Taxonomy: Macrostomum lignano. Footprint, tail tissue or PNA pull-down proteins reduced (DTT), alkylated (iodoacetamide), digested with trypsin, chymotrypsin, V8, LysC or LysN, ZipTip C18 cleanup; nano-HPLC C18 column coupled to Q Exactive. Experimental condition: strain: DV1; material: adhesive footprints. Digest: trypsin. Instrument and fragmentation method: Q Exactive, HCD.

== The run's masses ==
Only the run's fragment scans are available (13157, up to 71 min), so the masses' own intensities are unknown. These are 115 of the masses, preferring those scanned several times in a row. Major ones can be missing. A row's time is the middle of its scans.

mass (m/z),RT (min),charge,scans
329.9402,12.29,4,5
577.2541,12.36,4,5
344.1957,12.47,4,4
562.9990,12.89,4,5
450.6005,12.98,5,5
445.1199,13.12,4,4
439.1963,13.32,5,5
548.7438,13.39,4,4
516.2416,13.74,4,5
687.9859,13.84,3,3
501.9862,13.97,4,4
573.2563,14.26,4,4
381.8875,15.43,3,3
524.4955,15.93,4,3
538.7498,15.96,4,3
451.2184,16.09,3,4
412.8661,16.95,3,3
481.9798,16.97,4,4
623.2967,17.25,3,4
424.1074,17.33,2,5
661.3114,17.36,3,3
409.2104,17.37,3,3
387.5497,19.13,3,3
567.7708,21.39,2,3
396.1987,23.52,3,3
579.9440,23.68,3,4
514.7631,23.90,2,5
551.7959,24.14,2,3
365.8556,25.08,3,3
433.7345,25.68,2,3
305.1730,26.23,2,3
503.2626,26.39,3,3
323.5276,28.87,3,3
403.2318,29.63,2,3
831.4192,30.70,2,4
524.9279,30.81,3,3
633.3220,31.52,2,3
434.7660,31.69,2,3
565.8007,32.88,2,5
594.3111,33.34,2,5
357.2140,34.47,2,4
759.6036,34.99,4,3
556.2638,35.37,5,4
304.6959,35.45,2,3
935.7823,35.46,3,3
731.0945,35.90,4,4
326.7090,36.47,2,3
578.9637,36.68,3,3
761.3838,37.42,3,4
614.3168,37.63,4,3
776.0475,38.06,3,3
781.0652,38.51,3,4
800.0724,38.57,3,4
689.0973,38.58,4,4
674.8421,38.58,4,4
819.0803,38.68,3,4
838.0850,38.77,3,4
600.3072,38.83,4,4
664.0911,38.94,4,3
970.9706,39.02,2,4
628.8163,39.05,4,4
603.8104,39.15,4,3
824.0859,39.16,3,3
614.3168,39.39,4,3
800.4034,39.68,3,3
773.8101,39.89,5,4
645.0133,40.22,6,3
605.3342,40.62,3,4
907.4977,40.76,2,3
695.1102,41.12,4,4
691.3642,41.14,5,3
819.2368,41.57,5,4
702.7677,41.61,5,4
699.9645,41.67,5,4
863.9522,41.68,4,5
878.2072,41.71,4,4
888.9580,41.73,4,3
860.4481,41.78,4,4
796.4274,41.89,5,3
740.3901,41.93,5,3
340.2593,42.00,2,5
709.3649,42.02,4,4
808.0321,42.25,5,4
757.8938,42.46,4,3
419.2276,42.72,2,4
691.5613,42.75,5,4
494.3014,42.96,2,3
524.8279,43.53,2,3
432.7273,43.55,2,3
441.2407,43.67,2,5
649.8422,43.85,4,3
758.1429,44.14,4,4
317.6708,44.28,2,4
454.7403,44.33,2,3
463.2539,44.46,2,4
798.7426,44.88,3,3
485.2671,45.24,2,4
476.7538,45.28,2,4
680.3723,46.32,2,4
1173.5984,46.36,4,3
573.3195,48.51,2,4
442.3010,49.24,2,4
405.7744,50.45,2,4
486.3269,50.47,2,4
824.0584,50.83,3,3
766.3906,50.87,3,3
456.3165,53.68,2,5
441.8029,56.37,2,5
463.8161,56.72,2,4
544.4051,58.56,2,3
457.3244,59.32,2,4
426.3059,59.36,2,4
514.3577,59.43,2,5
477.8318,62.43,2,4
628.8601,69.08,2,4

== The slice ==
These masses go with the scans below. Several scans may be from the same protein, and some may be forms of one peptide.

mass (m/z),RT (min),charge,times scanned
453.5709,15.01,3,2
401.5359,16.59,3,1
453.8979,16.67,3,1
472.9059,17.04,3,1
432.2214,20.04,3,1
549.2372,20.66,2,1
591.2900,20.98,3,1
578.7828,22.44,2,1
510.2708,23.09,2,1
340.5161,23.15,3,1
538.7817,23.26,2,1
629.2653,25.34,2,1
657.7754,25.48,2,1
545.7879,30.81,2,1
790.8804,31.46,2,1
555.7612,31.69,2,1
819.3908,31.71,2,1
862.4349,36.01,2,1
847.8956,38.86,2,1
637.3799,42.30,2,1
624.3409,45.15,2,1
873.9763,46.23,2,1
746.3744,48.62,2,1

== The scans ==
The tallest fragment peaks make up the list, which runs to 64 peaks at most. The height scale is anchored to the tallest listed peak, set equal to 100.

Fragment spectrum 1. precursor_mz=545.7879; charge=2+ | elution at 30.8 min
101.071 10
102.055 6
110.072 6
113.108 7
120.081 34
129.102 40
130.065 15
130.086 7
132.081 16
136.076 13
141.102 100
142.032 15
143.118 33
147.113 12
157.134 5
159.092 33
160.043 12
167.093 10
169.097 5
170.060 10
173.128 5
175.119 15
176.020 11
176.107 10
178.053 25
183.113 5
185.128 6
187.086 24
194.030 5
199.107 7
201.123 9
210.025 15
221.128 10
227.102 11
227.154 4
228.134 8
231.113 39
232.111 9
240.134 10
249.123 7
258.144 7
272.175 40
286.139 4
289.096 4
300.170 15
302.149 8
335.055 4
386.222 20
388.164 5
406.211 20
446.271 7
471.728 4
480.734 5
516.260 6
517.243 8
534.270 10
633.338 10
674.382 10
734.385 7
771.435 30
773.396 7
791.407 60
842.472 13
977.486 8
Peptide matches:
* LWGTVQC(cam)VK | 0.99
Assignments: Imm-Q = 101.071; y_1-H2O = 129.102; y_1-NH3 = 130.086; y_1 = 147.113; Imm-W = 159.092; internal-GTV-H2O = 240.134; internal-GTV = 258.144; a_2 = 272.175; b_2 = 300.170; internal-VQC(cam) = 388.164; y_3 = 406.211; y_8-NH3++ = 480.734; y_4-H2O = 516.260; y_4-NH3 = 517.243; y_4 = 534.270; y_5 = 633.338; y_6 = 734.385; y_7-H2O = 773.396; y_7 = 791.407; y_8 = 977.486
Likely interfering peptide: FTAPEVTAVR (2+, m/z 545.80): y_1 = 175.119; b_2 = 249.123; y_4 = 446.271; y_6 = 674.382; y_7 = 771.435; y_8 = 842.472

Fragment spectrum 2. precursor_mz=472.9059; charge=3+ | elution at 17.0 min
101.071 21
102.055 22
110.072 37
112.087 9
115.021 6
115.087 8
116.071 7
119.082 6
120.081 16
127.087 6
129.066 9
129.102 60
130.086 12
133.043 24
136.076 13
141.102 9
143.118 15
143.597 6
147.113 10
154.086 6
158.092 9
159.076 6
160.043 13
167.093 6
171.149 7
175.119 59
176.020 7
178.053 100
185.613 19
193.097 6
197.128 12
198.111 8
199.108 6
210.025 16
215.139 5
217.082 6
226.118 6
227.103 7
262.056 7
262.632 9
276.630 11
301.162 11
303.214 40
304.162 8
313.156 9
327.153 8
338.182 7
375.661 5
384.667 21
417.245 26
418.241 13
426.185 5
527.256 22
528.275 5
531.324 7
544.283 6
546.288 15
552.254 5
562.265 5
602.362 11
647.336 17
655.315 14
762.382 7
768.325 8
Peptide matches:
* (cam)-RSPEQC(cam)AIDKR | 0.70
Assignments: Imm-Q = 101.071; Imm-E = 102.055; Imm-R-NH3 = 112.087; Imm-C(cam) = 133.043; y_2-NH3++ = 143.597; y_1-NH3 = 158.092; y_1 = 175.119; b_2 = 301.162; y_2 = 303.214; y_3 = 418.241; b_4 = 527.256; y_4 = 531.324; y_5 = 602.362; b_5 = 655.315

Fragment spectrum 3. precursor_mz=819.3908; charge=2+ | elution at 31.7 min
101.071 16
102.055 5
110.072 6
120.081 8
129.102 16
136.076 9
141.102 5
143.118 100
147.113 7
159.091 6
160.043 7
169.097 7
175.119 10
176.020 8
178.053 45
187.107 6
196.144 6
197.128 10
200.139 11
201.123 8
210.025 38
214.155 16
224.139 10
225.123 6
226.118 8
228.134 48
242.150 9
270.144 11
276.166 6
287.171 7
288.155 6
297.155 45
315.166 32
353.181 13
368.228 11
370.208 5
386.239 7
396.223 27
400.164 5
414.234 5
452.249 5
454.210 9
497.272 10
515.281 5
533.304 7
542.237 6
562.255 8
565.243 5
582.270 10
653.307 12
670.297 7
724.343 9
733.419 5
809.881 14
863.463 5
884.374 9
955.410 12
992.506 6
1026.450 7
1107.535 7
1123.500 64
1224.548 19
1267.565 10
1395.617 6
Peptide matches:
* (cam)-LGSVTPAAC(cam)AAQC(cam)FK | 0.70
Assignments: Imm-Q = 101.071; Imm-F = 120.081; y_1-H2O = 129.102; internal-PA-CO = 141.102; a_1 = 143.118; y_1 = 147.113; internal-PA = 169.097; internal-SV = 187.107; a_2 = 200.139; internal-VT = 201.123; b_2 = 228.134; internal-TPA = 270.144; a_3 = 287.171; internal-SVT = 288.155; b_3-H2O = 297.155; b_3 = 315.166; a_4 = 386.239; b_4-H2O = 396.223; internal-PAAC(cam) = 400.164; b_4 = 414.234; y_3 = 454.210; b_5-H2O = 497.272; b_5 = 515.281; internal-PAAC(cam)AA = 542.237; y_10++ = 562.255; y_4-NH3 = 565.243; y_4 = 582.270; y_5 = 653.307; y_6 = 724.343; y_7 = 884.374; y_8 = 955.410; y_9 = 1026.450; y_10 = 1123.500; y_11 = 1224.548

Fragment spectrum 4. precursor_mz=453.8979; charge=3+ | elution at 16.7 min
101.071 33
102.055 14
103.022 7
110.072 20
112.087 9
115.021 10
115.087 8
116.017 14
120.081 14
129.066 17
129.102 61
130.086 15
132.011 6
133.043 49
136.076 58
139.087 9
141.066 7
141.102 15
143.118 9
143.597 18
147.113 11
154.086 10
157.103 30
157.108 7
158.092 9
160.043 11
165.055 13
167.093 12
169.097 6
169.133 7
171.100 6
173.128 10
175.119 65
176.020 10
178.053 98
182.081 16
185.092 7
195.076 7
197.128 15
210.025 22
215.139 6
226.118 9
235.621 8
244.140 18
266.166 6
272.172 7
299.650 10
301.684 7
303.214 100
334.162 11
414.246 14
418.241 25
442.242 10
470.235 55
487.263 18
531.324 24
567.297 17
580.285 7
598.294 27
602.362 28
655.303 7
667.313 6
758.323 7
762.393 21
Peptide matches:
* RSPEQC(cam)AIDKR | 0.99
Assignments: Imm-Q = 101.071; Imm-E = 102.055; Imm-R-NH3 = 112.087; Imm-C(cam) = 133.043; y_2-NH3++ = 143.597; y_1-H2O = 157.108; y_1-NH3 = 158.092; b_3++ = 171.100; y_1 = 175.119; b_4++ = 235.621; b_2 = 244.140; y_4++ = 266.166; b_5++ = 299.650; y_5++ = 301.684; y_2 = 303.214; y_3 = 418.241; a_4 = 442.242; b_4 = 470.235; y_4 = 531.324; b_5-H2O = 580.285; b_5 = 598.294; y_5 = 602.362; b_6 = 758.323; y_6 = 762.393

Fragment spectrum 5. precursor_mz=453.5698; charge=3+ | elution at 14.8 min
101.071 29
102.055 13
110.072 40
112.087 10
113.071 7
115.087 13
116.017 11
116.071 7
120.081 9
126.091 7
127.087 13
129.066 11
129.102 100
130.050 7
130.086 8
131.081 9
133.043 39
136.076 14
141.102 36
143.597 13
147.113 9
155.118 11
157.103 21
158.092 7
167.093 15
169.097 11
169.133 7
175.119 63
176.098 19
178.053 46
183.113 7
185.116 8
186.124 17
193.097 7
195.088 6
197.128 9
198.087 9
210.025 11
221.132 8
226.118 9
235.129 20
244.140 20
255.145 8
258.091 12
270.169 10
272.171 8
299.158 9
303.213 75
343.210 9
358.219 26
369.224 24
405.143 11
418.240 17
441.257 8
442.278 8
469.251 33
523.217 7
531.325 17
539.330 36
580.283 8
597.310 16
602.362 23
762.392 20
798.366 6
Peptide matches:
* RSPQQC(cam)AIDKR | 0.99
Assignments: Imm-Q = 101.071; Imm-R-NH3 = 112.087; Imm-C(cam) = 133.043; y_2-NH3++ = 143.597; y_1-NH3 = 158.092; y_1 = 175.119; b_4++ = 235.129; b_2 = 244.140; b_5++ = 299.158; y_2 = 303.213; y_3 = 418.240; a_4 = 441.257; b_4 = 469.251; y_4 = 531.325; b_5-NH3 = 580.283; b_5 = 597.310; y_5 = 602.362; y_6 = 762.392

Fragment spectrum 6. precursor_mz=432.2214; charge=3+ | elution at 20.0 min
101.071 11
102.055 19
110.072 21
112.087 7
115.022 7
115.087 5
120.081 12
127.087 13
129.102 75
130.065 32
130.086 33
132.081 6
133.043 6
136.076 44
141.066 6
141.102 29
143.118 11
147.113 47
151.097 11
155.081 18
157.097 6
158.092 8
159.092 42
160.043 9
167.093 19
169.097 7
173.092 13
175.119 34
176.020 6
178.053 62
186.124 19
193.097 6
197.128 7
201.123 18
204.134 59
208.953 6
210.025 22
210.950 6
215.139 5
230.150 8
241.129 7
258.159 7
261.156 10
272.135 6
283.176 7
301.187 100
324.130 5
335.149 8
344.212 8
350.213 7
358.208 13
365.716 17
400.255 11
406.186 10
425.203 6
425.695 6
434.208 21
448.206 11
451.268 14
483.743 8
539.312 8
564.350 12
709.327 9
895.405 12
Peptide matches:
* AKH(cam)EGEWVPGK | 0.40
* (cam)-AKHEGEWVPGK | 0.15
* AK(cam)HEGEWVPGK | 0.05
Assignments (best match): Imm-E = 102.055; Imm-H = 110.072; y_1-H2O = 129.102; y_1-NH3 = 130.086; y_1 = 147.113; y_3++ = 151.097; Imm-W = 159.092; y_2-H2O = 186.124; y_2 = 204.134; y_3-H2O = 283.176; y_3 = 301.187; y_4 = 400.255; b_7++ = 448.206; b_6 = 709.327; b_7 = 895.405

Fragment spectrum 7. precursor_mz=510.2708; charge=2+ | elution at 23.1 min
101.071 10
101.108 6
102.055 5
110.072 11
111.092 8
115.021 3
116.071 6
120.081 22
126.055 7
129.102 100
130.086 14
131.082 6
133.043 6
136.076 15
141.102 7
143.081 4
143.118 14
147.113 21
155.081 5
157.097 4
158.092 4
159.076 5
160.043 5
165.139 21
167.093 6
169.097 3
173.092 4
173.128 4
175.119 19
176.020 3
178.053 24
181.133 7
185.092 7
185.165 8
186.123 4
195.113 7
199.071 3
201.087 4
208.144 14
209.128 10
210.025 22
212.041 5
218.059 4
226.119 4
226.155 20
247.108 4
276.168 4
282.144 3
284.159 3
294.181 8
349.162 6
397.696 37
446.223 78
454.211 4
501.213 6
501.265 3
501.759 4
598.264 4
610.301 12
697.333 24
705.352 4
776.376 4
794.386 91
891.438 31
Peptide matches:
* KPPSVGC(cam)FK | 0.99
Assignments: a_1 = 101.108; Imm-F = 120.081; y_1-H2O = 129.102; y_1-NH3 = 130.086; Imm-C(cam) = 133.043; y_1 = 147.113; internal-VG = 157.097; internal-PS = 185.092; internal-PP = 195.113; b_2-H2O = 208.144; b_2-NH3 = 209.128; internal-GC(cam) = 218.059; b_2 = 226.155; y_2-H2O = 276.168; internal-PPS = 282.144; internal-PSV = 284.159; y_2 = 294.181; y_7++ = 397.696; y_8++ = 446.223; y_3 = 454.211; internal-PSVGC(cam) = 501.213; precursor-H2O++ = 501.265; precursor-NH3++ = 501.759; internal-PPSVGC(cam) = 598.264; y_5 = 610.301; y_6 = 697.333; y_7-H2O = 776.376; y_7 = 794.386; y_8 = 891.438

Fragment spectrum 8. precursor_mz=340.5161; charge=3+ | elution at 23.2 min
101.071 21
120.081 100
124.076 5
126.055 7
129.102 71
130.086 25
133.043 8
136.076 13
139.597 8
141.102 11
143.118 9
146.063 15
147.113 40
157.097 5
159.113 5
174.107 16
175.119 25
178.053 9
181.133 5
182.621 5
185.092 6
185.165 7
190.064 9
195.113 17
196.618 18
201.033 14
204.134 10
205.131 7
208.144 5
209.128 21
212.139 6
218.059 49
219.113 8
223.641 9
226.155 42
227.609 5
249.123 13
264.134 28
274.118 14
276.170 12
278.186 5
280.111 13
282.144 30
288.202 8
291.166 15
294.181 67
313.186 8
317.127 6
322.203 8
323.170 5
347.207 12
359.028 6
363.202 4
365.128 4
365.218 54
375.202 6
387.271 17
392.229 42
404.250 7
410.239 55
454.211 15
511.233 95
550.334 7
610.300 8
The same neutral mass as scan 7, at another charge and at about the same time. Recurring here: scan 7's b_2, y_1, y_2, y_3 and y_5.
Peptide matches:
* KPPSVGC(cam)FK | 0.99
Assignments: Imm-F = 120.081; y_1-H2O = 129.102; y_1-NH3 = 130.086; Imm-C(cam) = 133.043; y_1 = 147.113; internal-VG = 157.097; internal-PS = 185.092; internal-GC(cam)-CO = 190.064; internal-PP = 195.113; b_4-H2O++ = 196.618; b_2-H2O = 208.144; b_2-NH3 = 209.128; internal-GC(cam) = 218.059; b_2 = 226.155; y_3++ = 227.609; internal-PPS-H2O = 264.134; y_2-H2O = 276.170; internal-PPS = 282.144; y_2 = 294.181; internal-VGC(cam) = 317.127; internal-GC(cam)F = 365.128; b_4-H2O = 392.229; b_4 = 410.239; y_3 = 454.211; y_4 = 511.233; y_5 = 610.300

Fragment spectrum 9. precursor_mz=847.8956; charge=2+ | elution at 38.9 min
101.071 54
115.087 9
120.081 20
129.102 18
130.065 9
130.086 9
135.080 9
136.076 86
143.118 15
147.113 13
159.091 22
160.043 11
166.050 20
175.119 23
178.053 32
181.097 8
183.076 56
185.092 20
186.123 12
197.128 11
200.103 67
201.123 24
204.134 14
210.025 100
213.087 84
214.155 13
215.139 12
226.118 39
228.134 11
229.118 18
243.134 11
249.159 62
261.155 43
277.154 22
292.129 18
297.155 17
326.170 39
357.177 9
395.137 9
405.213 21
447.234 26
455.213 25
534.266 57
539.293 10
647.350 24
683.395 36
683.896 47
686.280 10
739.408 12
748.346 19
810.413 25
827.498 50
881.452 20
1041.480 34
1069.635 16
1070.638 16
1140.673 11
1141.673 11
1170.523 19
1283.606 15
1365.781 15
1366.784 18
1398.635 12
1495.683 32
Peptide matches:
* AQPDLEC(cam)AYISWGGK | 0.99
Assignments: Imm-Q = 101.071; y_1-H2O = 129.102; y_1-NH3 = 130.086; Imm-Y = 136.076; y_1 = 147.113; Imm-W = 159.091; b_2-NH3 = 183.076; y_2-H2O = 186.123; b_2 = 200.103; y_2 = 204.134; y_3 = 261.155; b_3 = 297.155; internal-PDL = 326.170; internal-C(cam)AY = 395.137; y_4 = 447.234; internal-PDLE = 455.213; y_5 = 534.266; y_6 = 647.350; internal-PDLEC(cam)A = 686.280; y_13++ = 748.346; y_7 = 810.413; y_8 = 881.452; y_9 = 1041.480; y_10 = 1170.523; y_11 = 1283.606; y_12 = 1398.635; y_13 = 1495.683

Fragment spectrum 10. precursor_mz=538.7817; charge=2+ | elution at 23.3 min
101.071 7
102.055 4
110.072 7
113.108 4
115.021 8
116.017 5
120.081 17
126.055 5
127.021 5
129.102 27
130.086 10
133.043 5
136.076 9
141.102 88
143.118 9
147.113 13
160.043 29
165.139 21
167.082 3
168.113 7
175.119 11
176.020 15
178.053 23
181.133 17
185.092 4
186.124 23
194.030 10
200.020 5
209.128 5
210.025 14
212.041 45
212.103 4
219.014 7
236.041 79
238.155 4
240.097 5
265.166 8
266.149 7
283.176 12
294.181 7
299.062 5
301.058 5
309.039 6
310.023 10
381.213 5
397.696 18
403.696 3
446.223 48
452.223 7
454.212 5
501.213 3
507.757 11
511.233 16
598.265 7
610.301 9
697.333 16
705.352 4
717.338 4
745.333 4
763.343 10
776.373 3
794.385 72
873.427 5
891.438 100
Relative to scan 7, the neutral mass is about 57.02 Da heavier. Shared peaks include scan 7's y_2, y_3, y_5, y_6, y_7, y_7++, y_8 and y_8++. Shifted by that mass: that scan's b_2 to 283.176.
Peptide matches:
* (cam)-KPPSVGC(cam)FK | 0.80
* K(cam)PPSVGC(cam)FK | 0.10
Assignments (best match): Imm-F = 120.081; y_1-H2O = 129.102; y_1-NH3 = 130.086; Imm-C(cam) = 133.043; y_1 = 147.113; internal-PS-H2O = 167.082; internal-PS = 185.092; b_1 = 186.124; b_2-H2O = 265.166; b_2-NH3 = 266.149; b_2 = 283.176; y_2 = 294.181; internal-PPSV = 381.213; y_7++ = 397.696; y_8++ = 446.223; y_3 = 454.212; internal-PSVGC(cam) = 501.213; y_4 = 511.233; internal-PPSVGC(cam) = 598.265; y_5 = 610.301; y_6 = 697.333; y_7-H2O = 776.373; y_7 = 794.385; y_8-H2O = 873.427; y_8 = 891.438

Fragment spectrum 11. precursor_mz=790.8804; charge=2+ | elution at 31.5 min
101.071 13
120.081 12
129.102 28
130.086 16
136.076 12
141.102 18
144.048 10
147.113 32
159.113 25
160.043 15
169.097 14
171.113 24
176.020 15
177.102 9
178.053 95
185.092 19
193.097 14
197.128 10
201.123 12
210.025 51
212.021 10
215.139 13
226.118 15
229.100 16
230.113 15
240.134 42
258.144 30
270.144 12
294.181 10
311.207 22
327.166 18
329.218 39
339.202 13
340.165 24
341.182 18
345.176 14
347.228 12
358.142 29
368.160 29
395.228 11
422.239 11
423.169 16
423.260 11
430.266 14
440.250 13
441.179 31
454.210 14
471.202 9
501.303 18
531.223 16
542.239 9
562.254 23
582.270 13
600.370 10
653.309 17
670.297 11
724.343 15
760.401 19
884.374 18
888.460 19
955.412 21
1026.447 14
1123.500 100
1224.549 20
Peptide matches:
* LGSVTPAAC(cam)AAQC(cam)FK | 0.99
Assignments: Imm-Q = 101.071; Imm-F = 120.081; y_1-H2O = 129.102; y_1-NH3 = 130.086; y_1 = 147.113; b_2 = 171.113; b_3-H2O = 240.134; b_3 = 258.144; internal-TPA = 270.144; y_2 = 294.181; b_4-H2O = 339.202; internal-TPAA = 341.182; internal-GSVT = 345.176; b_5-H2O = 440.250; y_3 = 454.210; internal-PAAC(cam)A = 471.202; internal-PAAC(cam)AA = 542.239; y_10++ = 562.254; y_4 = 582.270; y_5 = 653.309; y_6 = 724.343; y_7 = 884.374; y_8 = 955.412; y_9 = 1026.447; y_10 = 1123.500; y_11 = 1224.549

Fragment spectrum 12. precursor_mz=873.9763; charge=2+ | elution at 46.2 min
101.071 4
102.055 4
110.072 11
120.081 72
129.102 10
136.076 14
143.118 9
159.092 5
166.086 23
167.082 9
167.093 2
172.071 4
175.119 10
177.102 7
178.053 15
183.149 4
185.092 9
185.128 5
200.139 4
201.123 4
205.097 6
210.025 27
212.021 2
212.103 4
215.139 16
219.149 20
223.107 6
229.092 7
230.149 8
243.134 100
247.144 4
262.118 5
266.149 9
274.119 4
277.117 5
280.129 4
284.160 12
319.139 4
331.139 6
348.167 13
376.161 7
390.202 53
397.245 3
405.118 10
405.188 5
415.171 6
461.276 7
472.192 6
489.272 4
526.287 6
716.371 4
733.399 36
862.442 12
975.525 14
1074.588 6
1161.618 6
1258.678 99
Peptide matches:
* LEFVPSVIEPSFGIGR | 0.99
Assignments: Imm-E = 102.055; Imm-F = 120.081; internal-PS-H2O = 167.082; y_1 = 175.119; internal-FG-CO = 177.102; internal-PS = 185.092; internal-FG = 205.097; a_2 = 215.139; internal-FV-CO = 219.149; b_2 = 243.134; internal-FV = 247.144; internal-VPS-H2O = 266.149; internal-EF = 277.117; internal-VPS = 284.160; b_3 = 390.202; internal-PSVI = 397.245; a_4 = 461.276; b_4 = 489.272; internal-PSVIE = 526.287; y_7-NH3 = 716.371; y_7 = 733.399; y_8 = 862.442; y_9 = 975.525; y_10 = 1074.588; y_11 = 1161.618; y_12 = 1258.678

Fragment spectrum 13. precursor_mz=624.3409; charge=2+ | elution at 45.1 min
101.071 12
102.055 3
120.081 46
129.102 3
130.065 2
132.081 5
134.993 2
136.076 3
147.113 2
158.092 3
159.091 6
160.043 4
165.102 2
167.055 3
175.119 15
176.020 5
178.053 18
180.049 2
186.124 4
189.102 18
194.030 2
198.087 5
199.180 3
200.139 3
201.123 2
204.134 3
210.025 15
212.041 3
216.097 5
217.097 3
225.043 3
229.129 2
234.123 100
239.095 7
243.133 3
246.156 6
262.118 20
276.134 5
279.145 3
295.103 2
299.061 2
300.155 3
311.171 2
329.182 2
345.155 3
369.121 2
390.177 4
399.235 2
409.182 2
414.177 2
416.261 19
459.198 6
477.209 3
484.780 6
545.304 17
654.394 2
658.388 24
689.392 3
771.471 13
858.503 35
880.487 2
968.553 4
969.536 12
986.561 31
Peptide matches:
* (cam)-GFQSLLEGLAR | 0.65
Assignments: Imm-Q = 101.071; Imm-E = 102.055; Imm-F = 120.081; y_1-NH3 = 158.092; y_1 = 175.119; internal-QS-H2O = 198.087; internal-SL = 201.123; internal-QS = 216.097; y_2-NH3 = 229.129; a_2 = 234.123; internal-LE = 243.133; y_2 = 246.156; b_2 = 262.118; internal-FQ = 276.134; internal-LEG = 300.155; internal-QSL-H2O = 311.171; internal-QSL = 329.182; b_3 = 390.177; y_4-NH3 = 399.235; y_4 = 416.261; b_4-H2O = 459.198; b_4 = 477.209; y_9-H2O++ = 484.780; y_5 = 545.304; y_6 = 658.388; y_7 = 771.471; y_8 = 858.503; y_9-H2O = 968.553; y_9-NH3 = 969.536; y_9 = 986.561

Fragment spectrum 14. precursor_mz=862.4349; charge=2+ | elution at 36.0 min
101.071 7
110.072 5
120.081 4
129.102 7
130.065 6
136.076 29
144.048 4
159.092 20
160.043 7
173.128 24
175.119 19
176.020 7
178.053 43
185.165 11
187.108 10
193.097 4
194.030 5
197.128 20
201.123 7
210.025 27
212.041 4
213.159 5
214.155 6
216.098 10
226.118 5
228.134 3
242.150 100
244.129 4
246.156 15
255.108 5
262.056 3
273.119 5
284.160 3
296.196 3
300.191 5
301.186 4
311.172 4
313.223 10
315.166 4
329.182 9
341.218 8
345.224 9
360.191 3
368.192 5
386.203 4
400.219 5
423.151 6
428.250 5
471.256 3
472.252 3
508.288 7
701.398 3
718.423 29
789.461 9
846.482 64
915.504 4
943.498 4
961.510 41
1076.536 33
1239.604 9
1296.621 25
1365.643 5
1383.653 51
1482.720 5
Peptide matches:
* GALVSGYDN(deam)GAPLYVAR | 0.99
Assignments: a_2 = 101.071; Imm-Y = 136.076; y_1 = 175.119; internal-LV-CO = 185.165; internal-VS = 187.108; internal-LV = 213.159; a_3 = 214.155; internal-GAP = 226.118; b_3 = 242.150; internal-VSG = 244.129; y_2 = 246.156; internal-LVS = 300.191; a_4 = 313.223; b_4 = 341.218; y_3 = 345.224; internal-SGYD = 423.151; b_5 = 428.250; y_4 = 508.288; y_6-NH3 = 701.398; y_6 = 718.423; y_7 = 789.461; y_8 = 846.482; y_9 = 961.510; y_10 = 1076.536; y_11 = 1239.604; y_12 = 1296.621; y_13-H2O = 1365.643; y_13 = 1383.653; y_14 = 1482.720

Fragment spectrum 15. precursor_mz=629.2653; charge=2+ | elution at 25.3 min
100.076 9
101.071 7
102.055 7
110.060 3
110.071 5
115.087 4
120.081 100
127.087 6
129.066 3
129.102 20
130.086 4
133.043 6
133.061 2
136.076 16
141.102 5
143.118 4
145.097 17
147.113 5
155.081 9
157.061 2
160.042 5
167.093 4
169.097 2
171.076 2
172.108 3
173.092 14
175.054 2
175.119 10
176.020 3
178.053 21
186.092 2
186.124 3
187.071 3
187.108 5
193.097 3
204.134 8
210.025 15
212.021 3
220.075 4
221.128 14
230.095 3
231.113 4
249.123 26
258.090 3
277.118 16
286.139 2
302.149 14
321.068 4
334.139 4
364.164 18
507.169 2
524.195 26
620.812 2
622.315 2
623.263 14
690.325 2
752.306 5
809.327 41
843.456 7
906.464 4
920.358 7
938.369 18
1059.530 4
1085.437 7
Peptide matches:
* ATFEGEVC(cam)C(cam)GK | 0.99
Assignments: Imm-E = 102.055; Imm-F = 120.081; y_1-H2O = 129.102; y_1-NH3 = 130.086; Imm-C(cam) = 133.043; a_2 = 145.097; y_1 = 147.113; b_2-H2O = 155.081; b_2 = 173.092; y_2-H2O = 186.124; internal-EG = 187.071; y_2-NH3 = 187.108; y_2 = 204.134; internal-TF-CO = 221.128; internal-TF-H2O = 231.113; internal-TF = 249.123; internal-FE = 277.118; internal-GEV = 286.139; b_3-H2O = 302.149; internal-C(cam)C(cam) = 321.068; internal-FEG = 334.139; y_3 = 364.164; y_4-NH3 = 507.169; y_4 = 524.195; y_5 = 623.263; y_6 = 752.306; y_7 = 809.327; y_8-H2O = 920.358; y_8 = 938.369; y_9 = 1085.437

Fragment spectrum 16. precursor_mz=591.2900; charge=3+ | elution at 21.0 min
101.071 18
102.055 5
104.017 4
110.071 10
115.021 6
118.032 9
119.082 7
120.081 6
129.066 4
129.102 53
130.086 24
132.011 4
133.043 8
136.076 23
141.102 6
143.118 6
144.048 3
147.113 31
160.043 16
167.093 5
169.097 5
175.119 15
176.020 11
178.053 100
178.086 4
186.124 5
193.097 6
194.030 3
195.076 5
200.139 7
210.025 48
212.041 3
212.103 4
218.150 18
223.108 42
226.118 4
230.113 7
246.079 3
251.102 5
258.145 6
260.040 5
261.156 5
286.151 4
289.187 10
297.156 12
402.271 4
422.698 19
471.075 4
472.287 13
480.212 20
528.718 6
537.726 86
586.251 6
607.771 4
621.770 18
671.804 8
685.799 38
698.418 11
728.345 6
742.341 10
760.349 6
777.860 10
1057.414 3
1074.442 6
Peptide matches:
* RREETGDDDPAQLAAK | 0.99
Assignments: Imm-Q = 101.071; Imm-E = 102.055; y_1-H2O = 129.102; y_1-NH3 = 130.086; y_1 = 147.113; y_2-H2O = 200.139; y_2 = 218.150; b_4++ = 286.151; y_3 = 289.187; internal-PAQ = 297.156; y_4 = 402.271; b_7++ = 422.698; b_8++ = 480.212; b_9-H2O++ = 528.718; b_9++ = 537.726; b_10++ = 586.251; b_11++ = 621.770; b_12++ = 685.799; y_7 = 698.418; b_13++ = 742.341; b_14++ = 777.860; b_9-NH3 = 1057.414; b_9 = 1074.442

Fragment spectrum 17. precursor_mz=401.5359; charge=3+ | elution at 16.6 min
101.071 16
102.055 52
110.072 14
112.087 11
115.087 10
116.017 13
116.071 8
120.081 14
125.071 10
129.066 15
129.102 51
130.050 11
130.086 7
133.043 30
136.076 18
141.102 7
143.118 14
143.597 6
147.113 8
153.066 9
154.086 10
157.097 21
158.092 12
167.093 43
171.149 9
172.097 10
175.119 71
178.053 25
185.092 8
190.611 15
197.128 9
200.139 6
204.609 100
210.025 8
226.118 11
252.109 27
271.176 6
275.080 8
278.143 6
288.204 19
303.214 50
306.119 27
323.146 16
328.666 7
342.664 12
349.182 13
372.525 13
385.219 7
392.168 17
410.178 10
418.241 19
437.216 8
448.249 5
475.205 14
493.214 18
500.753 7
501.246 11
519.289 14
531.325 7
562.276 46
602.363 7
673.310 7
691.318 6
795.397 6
Against scan 5, this peptide measures about 156.10 Da lighter. The peaks in common include scan 5's y_1, y_2, y_3, y_4 and y_5.
Peptide matches:
* SPQQC(cam)AIDKR | 0.99
Assignments: Imm-Q = 101.071; Imm-R-NH3 = 112.087; Imm-C(cam) = 133.043; y_2-NH3++ = 143.597; a_2 = 157.097; y_1-NH3 = 158.092; y_1 = 175.119; b_2 = 185.092; y_2 = 303.214; y_9+++ = 372.525; y_3 = 418.241; y_7-NH3++ = 437.216; y_8-H2O++ = 500.753; y_8-NH3++ = 501.246; y_4 = 531.325; y_5 = 602.363

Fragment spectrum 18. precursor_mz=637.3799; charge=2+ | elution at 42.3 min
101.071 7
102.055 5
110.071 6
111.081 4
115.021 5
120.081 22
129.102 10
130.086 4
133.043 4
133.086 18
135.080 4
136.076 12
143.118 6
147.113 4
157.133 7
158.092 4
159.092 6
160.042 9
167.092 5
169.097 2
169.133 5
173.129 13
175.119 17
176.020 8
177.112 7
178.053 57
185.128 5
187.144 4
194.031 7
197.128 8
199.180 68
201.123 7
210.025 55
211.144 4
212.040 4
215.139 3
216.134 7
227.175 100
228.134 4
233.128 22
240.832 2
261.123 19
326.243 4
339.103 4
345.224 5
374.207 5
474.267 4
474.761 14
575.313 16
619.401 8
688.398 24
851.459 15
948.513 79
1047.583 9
Peptide matches:
* LLVPYLTEAVR | 0.99
Assignments: Imm-E = 102.055; Imm-Y = 136.076; y_1-NH3 = 158.092; internal-VP-CO = 169.133; y_1 = 175.119; internal-LT-CO = 187.144; internal-VP = 197.128; a_2 = 199.180; internal-LT = 215.139; b_2 = 227.175; internal-PY-CO = 233.128; internal-PY = 261.123; b_3 = 326.243; y_3 = 345.224; internal-PYL = 374.207; y_4 = 474.267; y_8++ = 474.761; y_5 = 575.313; y_6 = 688.398; y_7 = 851.459; y_8 = 948.513; y_9 = 1047.583

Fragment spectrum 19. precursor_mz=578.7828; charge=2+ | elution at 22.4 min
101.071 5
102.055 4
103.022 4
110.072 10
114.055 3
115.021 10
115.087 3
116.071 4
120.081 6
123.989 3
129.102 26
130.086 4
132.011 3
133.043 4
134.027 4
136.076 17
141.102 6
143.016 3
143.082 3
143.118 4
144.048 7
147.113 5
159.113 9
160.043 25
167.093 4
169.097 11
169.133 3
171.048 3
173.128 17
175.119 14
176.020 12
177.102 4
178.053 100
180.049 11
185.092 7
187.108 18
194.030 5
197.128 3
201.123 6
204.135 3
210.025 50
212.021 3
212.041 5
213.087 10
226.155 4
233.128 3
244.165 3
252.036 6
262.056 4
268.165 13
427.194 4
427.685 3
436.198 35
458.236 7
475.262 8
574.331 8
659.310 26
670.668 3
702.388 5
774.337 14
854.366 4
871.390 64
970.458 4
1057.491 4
Peptide matches:
* VSVPDSNGPER | 0.99
Assignments: Imm-E = 102.055; a_2 = 159.113; b_2-H2O = 169.097; y_1 = 175.119; b_2 = 187.108; b_3-H2O = 268.165; y_8-H2O++ = 427.194; y_8-NH3++ = 427.685; y_8++ = 436.198; y_4 = 458.236; y_6 = 659.310; y_7 = 774.337; y_8-NH3 = 854.366; y_8 = 871.390; y_9 = 970.458; y_10 = 1057.491

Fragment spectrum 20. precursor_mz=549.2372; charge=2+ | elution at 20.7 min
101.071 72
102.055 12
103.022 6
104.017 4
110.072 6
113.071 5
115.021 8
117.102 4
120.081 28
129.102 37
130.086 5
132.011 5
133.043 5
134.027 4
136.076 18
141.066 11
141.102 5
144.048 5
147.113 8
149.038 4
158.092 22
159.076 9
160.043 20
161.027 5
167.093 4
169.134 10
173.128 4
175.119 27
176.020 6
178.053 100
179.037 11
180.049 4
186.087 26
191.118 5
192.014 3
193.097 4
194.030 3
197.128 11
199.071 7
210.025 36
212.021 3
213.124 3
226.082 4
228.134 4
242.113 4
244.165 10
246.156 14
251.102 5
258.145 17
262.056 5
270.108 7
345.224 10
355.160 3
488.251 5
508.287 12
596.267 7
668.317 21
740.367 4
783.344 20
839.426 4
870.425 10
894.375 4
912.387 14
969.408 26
Peptide matches:
* (cam)-AGEDC(cam)YVAR | 0.80
Assignments: a_1 = 101.071; Imm-E = 102.055; Imm-C(cam) = 133.043; Imm-Y = 136.076; a_2 = 158.092; y_1 = 175.119; b_2 = 186.087; y_2 = 246.156; y_3 = 345.224; y_4 = 508.287; y_5 = 668.317; y_6 = 783.344; y_7-H2O = 894.375; y_7 = 912.387; y_8 = 969.408

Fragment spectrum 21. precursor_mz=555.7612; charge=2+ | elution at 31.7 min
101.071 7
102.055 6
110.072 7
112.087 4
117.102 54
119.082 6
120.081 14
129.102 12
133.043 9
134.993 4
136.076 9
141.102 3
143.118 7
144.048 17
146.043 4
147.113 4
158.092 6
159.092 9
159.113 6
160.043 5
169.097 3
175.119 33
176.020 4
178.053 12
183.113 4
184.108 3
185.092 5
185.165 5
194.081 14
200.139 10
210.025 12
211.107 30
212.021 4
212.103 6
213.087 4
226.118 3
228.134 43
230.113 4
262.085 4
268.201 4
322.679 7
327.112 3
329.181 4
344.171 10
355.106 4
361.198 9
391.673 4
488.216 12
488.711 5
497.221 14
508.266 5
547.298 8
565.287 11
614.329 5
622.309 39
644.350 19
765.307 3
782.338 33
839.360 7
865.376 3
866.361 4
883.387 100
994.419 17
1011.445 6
Peptide matches:
* VQTC(cam)GGFWR | 0.99
Assignments: Imm-Q = 101.071; Imm-R-NH3 = 112.087; Imm-F = 120.081; Imm-C(cam) = 133.043; y_1-NH3 = 158.092; Imm-W = 159.092; y_1 = 175.119; a_2 = 200.139; b_2-NH3 = 211.107; internal-QT-H2O = 212.103; b_2 = 228.134; internal-QT = 230.113; internal-TC(cam) = 262.085; b_3 = 329.181; y_2-NH3 = 344.171; y_2 = 361.198; y_6++ = 391.673; y_8-H2O++ = 497.221; y_3 = 508.266; y_4 = 565.287; y_5 = 622.309; y_6-NH3 = 765.307; y_6 = 782.338; y_7-H2O = 865.376; y_7-NH3 = 866.361; y_7 = 883.387; y_8-NH3 = 994.419; y_8 = 1011.445

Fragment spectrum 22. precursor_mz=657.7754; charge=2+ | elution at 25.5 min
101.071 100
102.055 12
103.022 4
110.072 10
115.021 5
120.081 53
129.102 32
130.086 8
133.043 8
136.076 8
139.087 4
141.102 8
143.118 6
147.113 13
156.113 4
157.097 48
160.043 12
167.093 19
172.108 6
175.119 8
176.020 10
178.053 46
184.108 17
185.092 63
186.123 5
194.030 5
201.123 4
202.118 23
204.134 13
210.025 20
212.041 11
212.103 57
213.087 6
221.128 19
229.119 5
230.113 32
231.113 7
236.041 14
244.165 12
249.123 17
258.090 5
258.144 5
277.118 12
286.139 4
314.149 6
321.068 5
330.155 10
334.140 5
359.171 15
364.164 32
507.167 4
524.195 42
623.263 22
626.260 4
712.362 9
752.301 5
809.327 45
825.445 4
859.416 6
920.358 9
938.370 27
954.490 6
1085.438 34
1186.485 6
Compared with scan 15, this peptide measures about 57.02 Da heavier. Shared peaks include that scan's y_2, y_3, y_4, y_5, y_6, y_7, y_8 and y_9. Shifted by that mass: scan 15's b_2 to 230.113.
Peptide matches:
* (cam)-ATFEGEVC(cam)C(cam)GK | 0.85
Assignments: a_1 = 101.071; Imm-E = 102.055; Imm-F = 120.081; y_1-H2O = 129.102; y_1-NH3 = 130.086; Imm-C(cam) = 133.043; y_1 = 147.113; y_2-H2O = 186.123; internal-EV-CO = 201.123; a_2 = 202.118; y_2 = 204.134; b_2-H2O = 212.103; internal-TF-CO = 221.128; internal-EV = 229.119; b_2 = 230.113; internal-TF-H2O = 231.113; internal-TF = 249.123; internal-FE = 277.118; internal-GEV = 286.139; internal-C(cam)C(cam) = 321.068; internal-FEG = 334.140; b_3-H2O = 359.171; y_3 = 364.164; y_4-NH3 = 507.167; y_4 = 524.195; y_5 = 623.263; y_6 = 752.301; y_7 = 809.327; y_8-H2O = 920.358; y_8 = 938.370; y_9 = 1085.438; y_10 = 1186.485

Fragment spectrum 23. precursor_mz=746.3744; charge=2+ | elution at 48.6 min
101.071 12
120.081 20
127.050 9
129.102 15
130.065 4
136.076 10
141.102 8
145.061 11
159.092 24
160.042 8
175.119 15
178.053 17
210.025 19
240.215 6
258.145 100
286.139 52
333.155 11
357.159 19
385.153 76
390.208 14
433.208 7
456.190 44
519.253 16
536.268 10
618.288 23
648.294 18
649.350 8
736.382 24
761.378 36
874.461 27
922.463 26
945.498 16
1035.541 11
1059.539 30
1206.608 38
Peptide matches:
* (cam)-DLFNALLEESAGR | 0.55
* D(cam)LFNALLEESAGR | 0.10
Assignments (best match): Imm-F = 120.081; a_1 = 145.061; y_1 = 175.119; a_2 = 258.145; b_2 = 286.139; internal-FNA = 333.155; y_4 = 390.208; b_3 = 433.208; y_5 = 519.253; b_5 = 618.288; y_6 = 648.294; y_7 = 761.378; y_8 = 874.461; y_9 = 945.498; y_10 = 1059.539; y_11 = 1206.608

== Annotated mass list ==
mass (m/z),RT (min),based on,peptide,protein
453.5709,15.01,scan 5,RSPQQC(cam)AIDKR,WSC domain-containing protein (A0A1I8GNH5)
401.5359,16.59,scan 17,SPQQC(cam)AIDKR,WSC domain-containing protein (A0A1I8GNH5)
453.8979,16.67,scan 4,RSPEQC(cam)AIDKR,WSC domain-containing protein (A0A1I8GNH5) (or a close relative)
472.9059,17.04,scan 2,(cam)-RSPEQC(cam)AIDKR (uncertain),"WSC domain-containing protein (A0A1I8GNH5) (or a close relative), if the peptide is right"
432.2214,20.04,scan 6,AKH(cam)EGEWVPGK (only a guess),"Uncharacterized protein (A0A267FQT9), if the peptide is right"
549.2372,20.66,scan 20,(cam)-AGEDC(cam)YVAR (uncertain),"Uncharacterized protein (A0A267FQT9), if the peptide is right"
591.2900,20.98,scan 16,RREETGDDDPAQLAAK,RIIa domain-containing protein (A0A1I8IAU9)
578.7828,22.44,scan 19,VSVPDSNGPER,K Homology domain-containing protein (A0A267GC81)
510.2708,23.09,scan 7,KPPSVGC(cam)FK,WSC domain-containing protein (A0A1I8GNH5)
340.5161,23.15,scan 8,KPPSVGC(cam)FK,WSC domain-containing protein (A0A1I8GNH5)
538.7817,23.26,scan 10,(cam)-KPPSVGC(cam)FK (site uncertain),WSC domain-containing protein (A0A1I8GNH5)
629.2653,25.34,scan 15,ATFEGEVC(cam)C(cam)GK,Uncharacterized protein (A0A267FQT9)
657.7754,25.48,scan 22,(cam)-ATFEGEVC(cam)C(cam)GK,Uncharacterized protein (A0A267FQT9)
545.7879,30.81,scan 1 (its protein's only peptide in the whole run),LWGTVQC(cam)VK,Uncharacterized protein (A0A267FDT6) (rests on one peptide)
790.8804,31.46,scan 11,LGSVTPAAC(cam)AAQC(cam)FK,WSC domain-containing protein (A0A1I8GNH5)
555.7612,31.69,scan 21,VQTC(cam)GGFWR,WSC domain-containing protein (A0A1I8GNH5)
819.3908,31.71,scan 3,(cam)-LGSVTPAAC(cam)AAQC(cam)FK (uncertain),"WSC domain-containing protein (A0A1I8GNH5), if the peptide is right"
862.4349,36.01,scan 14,GALVSGYDN(deam)GAPLYVAR,Uncharacterized protein (A0A267FQT9)
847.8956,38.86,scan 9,AQPDLEC(cam)AYISWGGK,Uncharacterized protein (A0A267FQT9)
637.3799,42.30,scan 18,LLVPYLTEAVR,3-hydroxyacyl-CoA dehydrogenase (A0A267GF02)
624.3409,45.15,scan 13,(cam)-GFQSLLEGLAR (uncertain),"RIIa domain-containing protein (A0A1I8IAU9), if the peptide is right"
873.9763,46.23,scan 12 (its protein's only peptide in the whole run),LEFVPSVIEPSFGIGR,glycine--tRNA ligase (A0A267GX22) (rests on one peptide)
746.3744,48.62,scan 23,(cam)-DLFNALLEESAGR (uncertain),"K Homology domain-containing protein (A0A267GC81), if the peptide is right"

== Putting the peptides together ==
- Scans 4, 5, 7, 8, 10, 11, 17 and 21: 6 peptides of WSC domain-containing protein (A0A1I8GNH5). These scans cover residues 116-124, 138-152, 192-200 and 214-224 of its 342 residues. 1 of the peptides could also come from a close relative. Scans 2 and 3 may belong here too.
- Scans 9, 14, 15 and 22: 3 peptides of Uncharacterized protein (BOX15_Mlig012514g1, A0A267FQT9). These scans cover residues 102-144 of its 158 residues. Scans 6 and 20 may belong here too.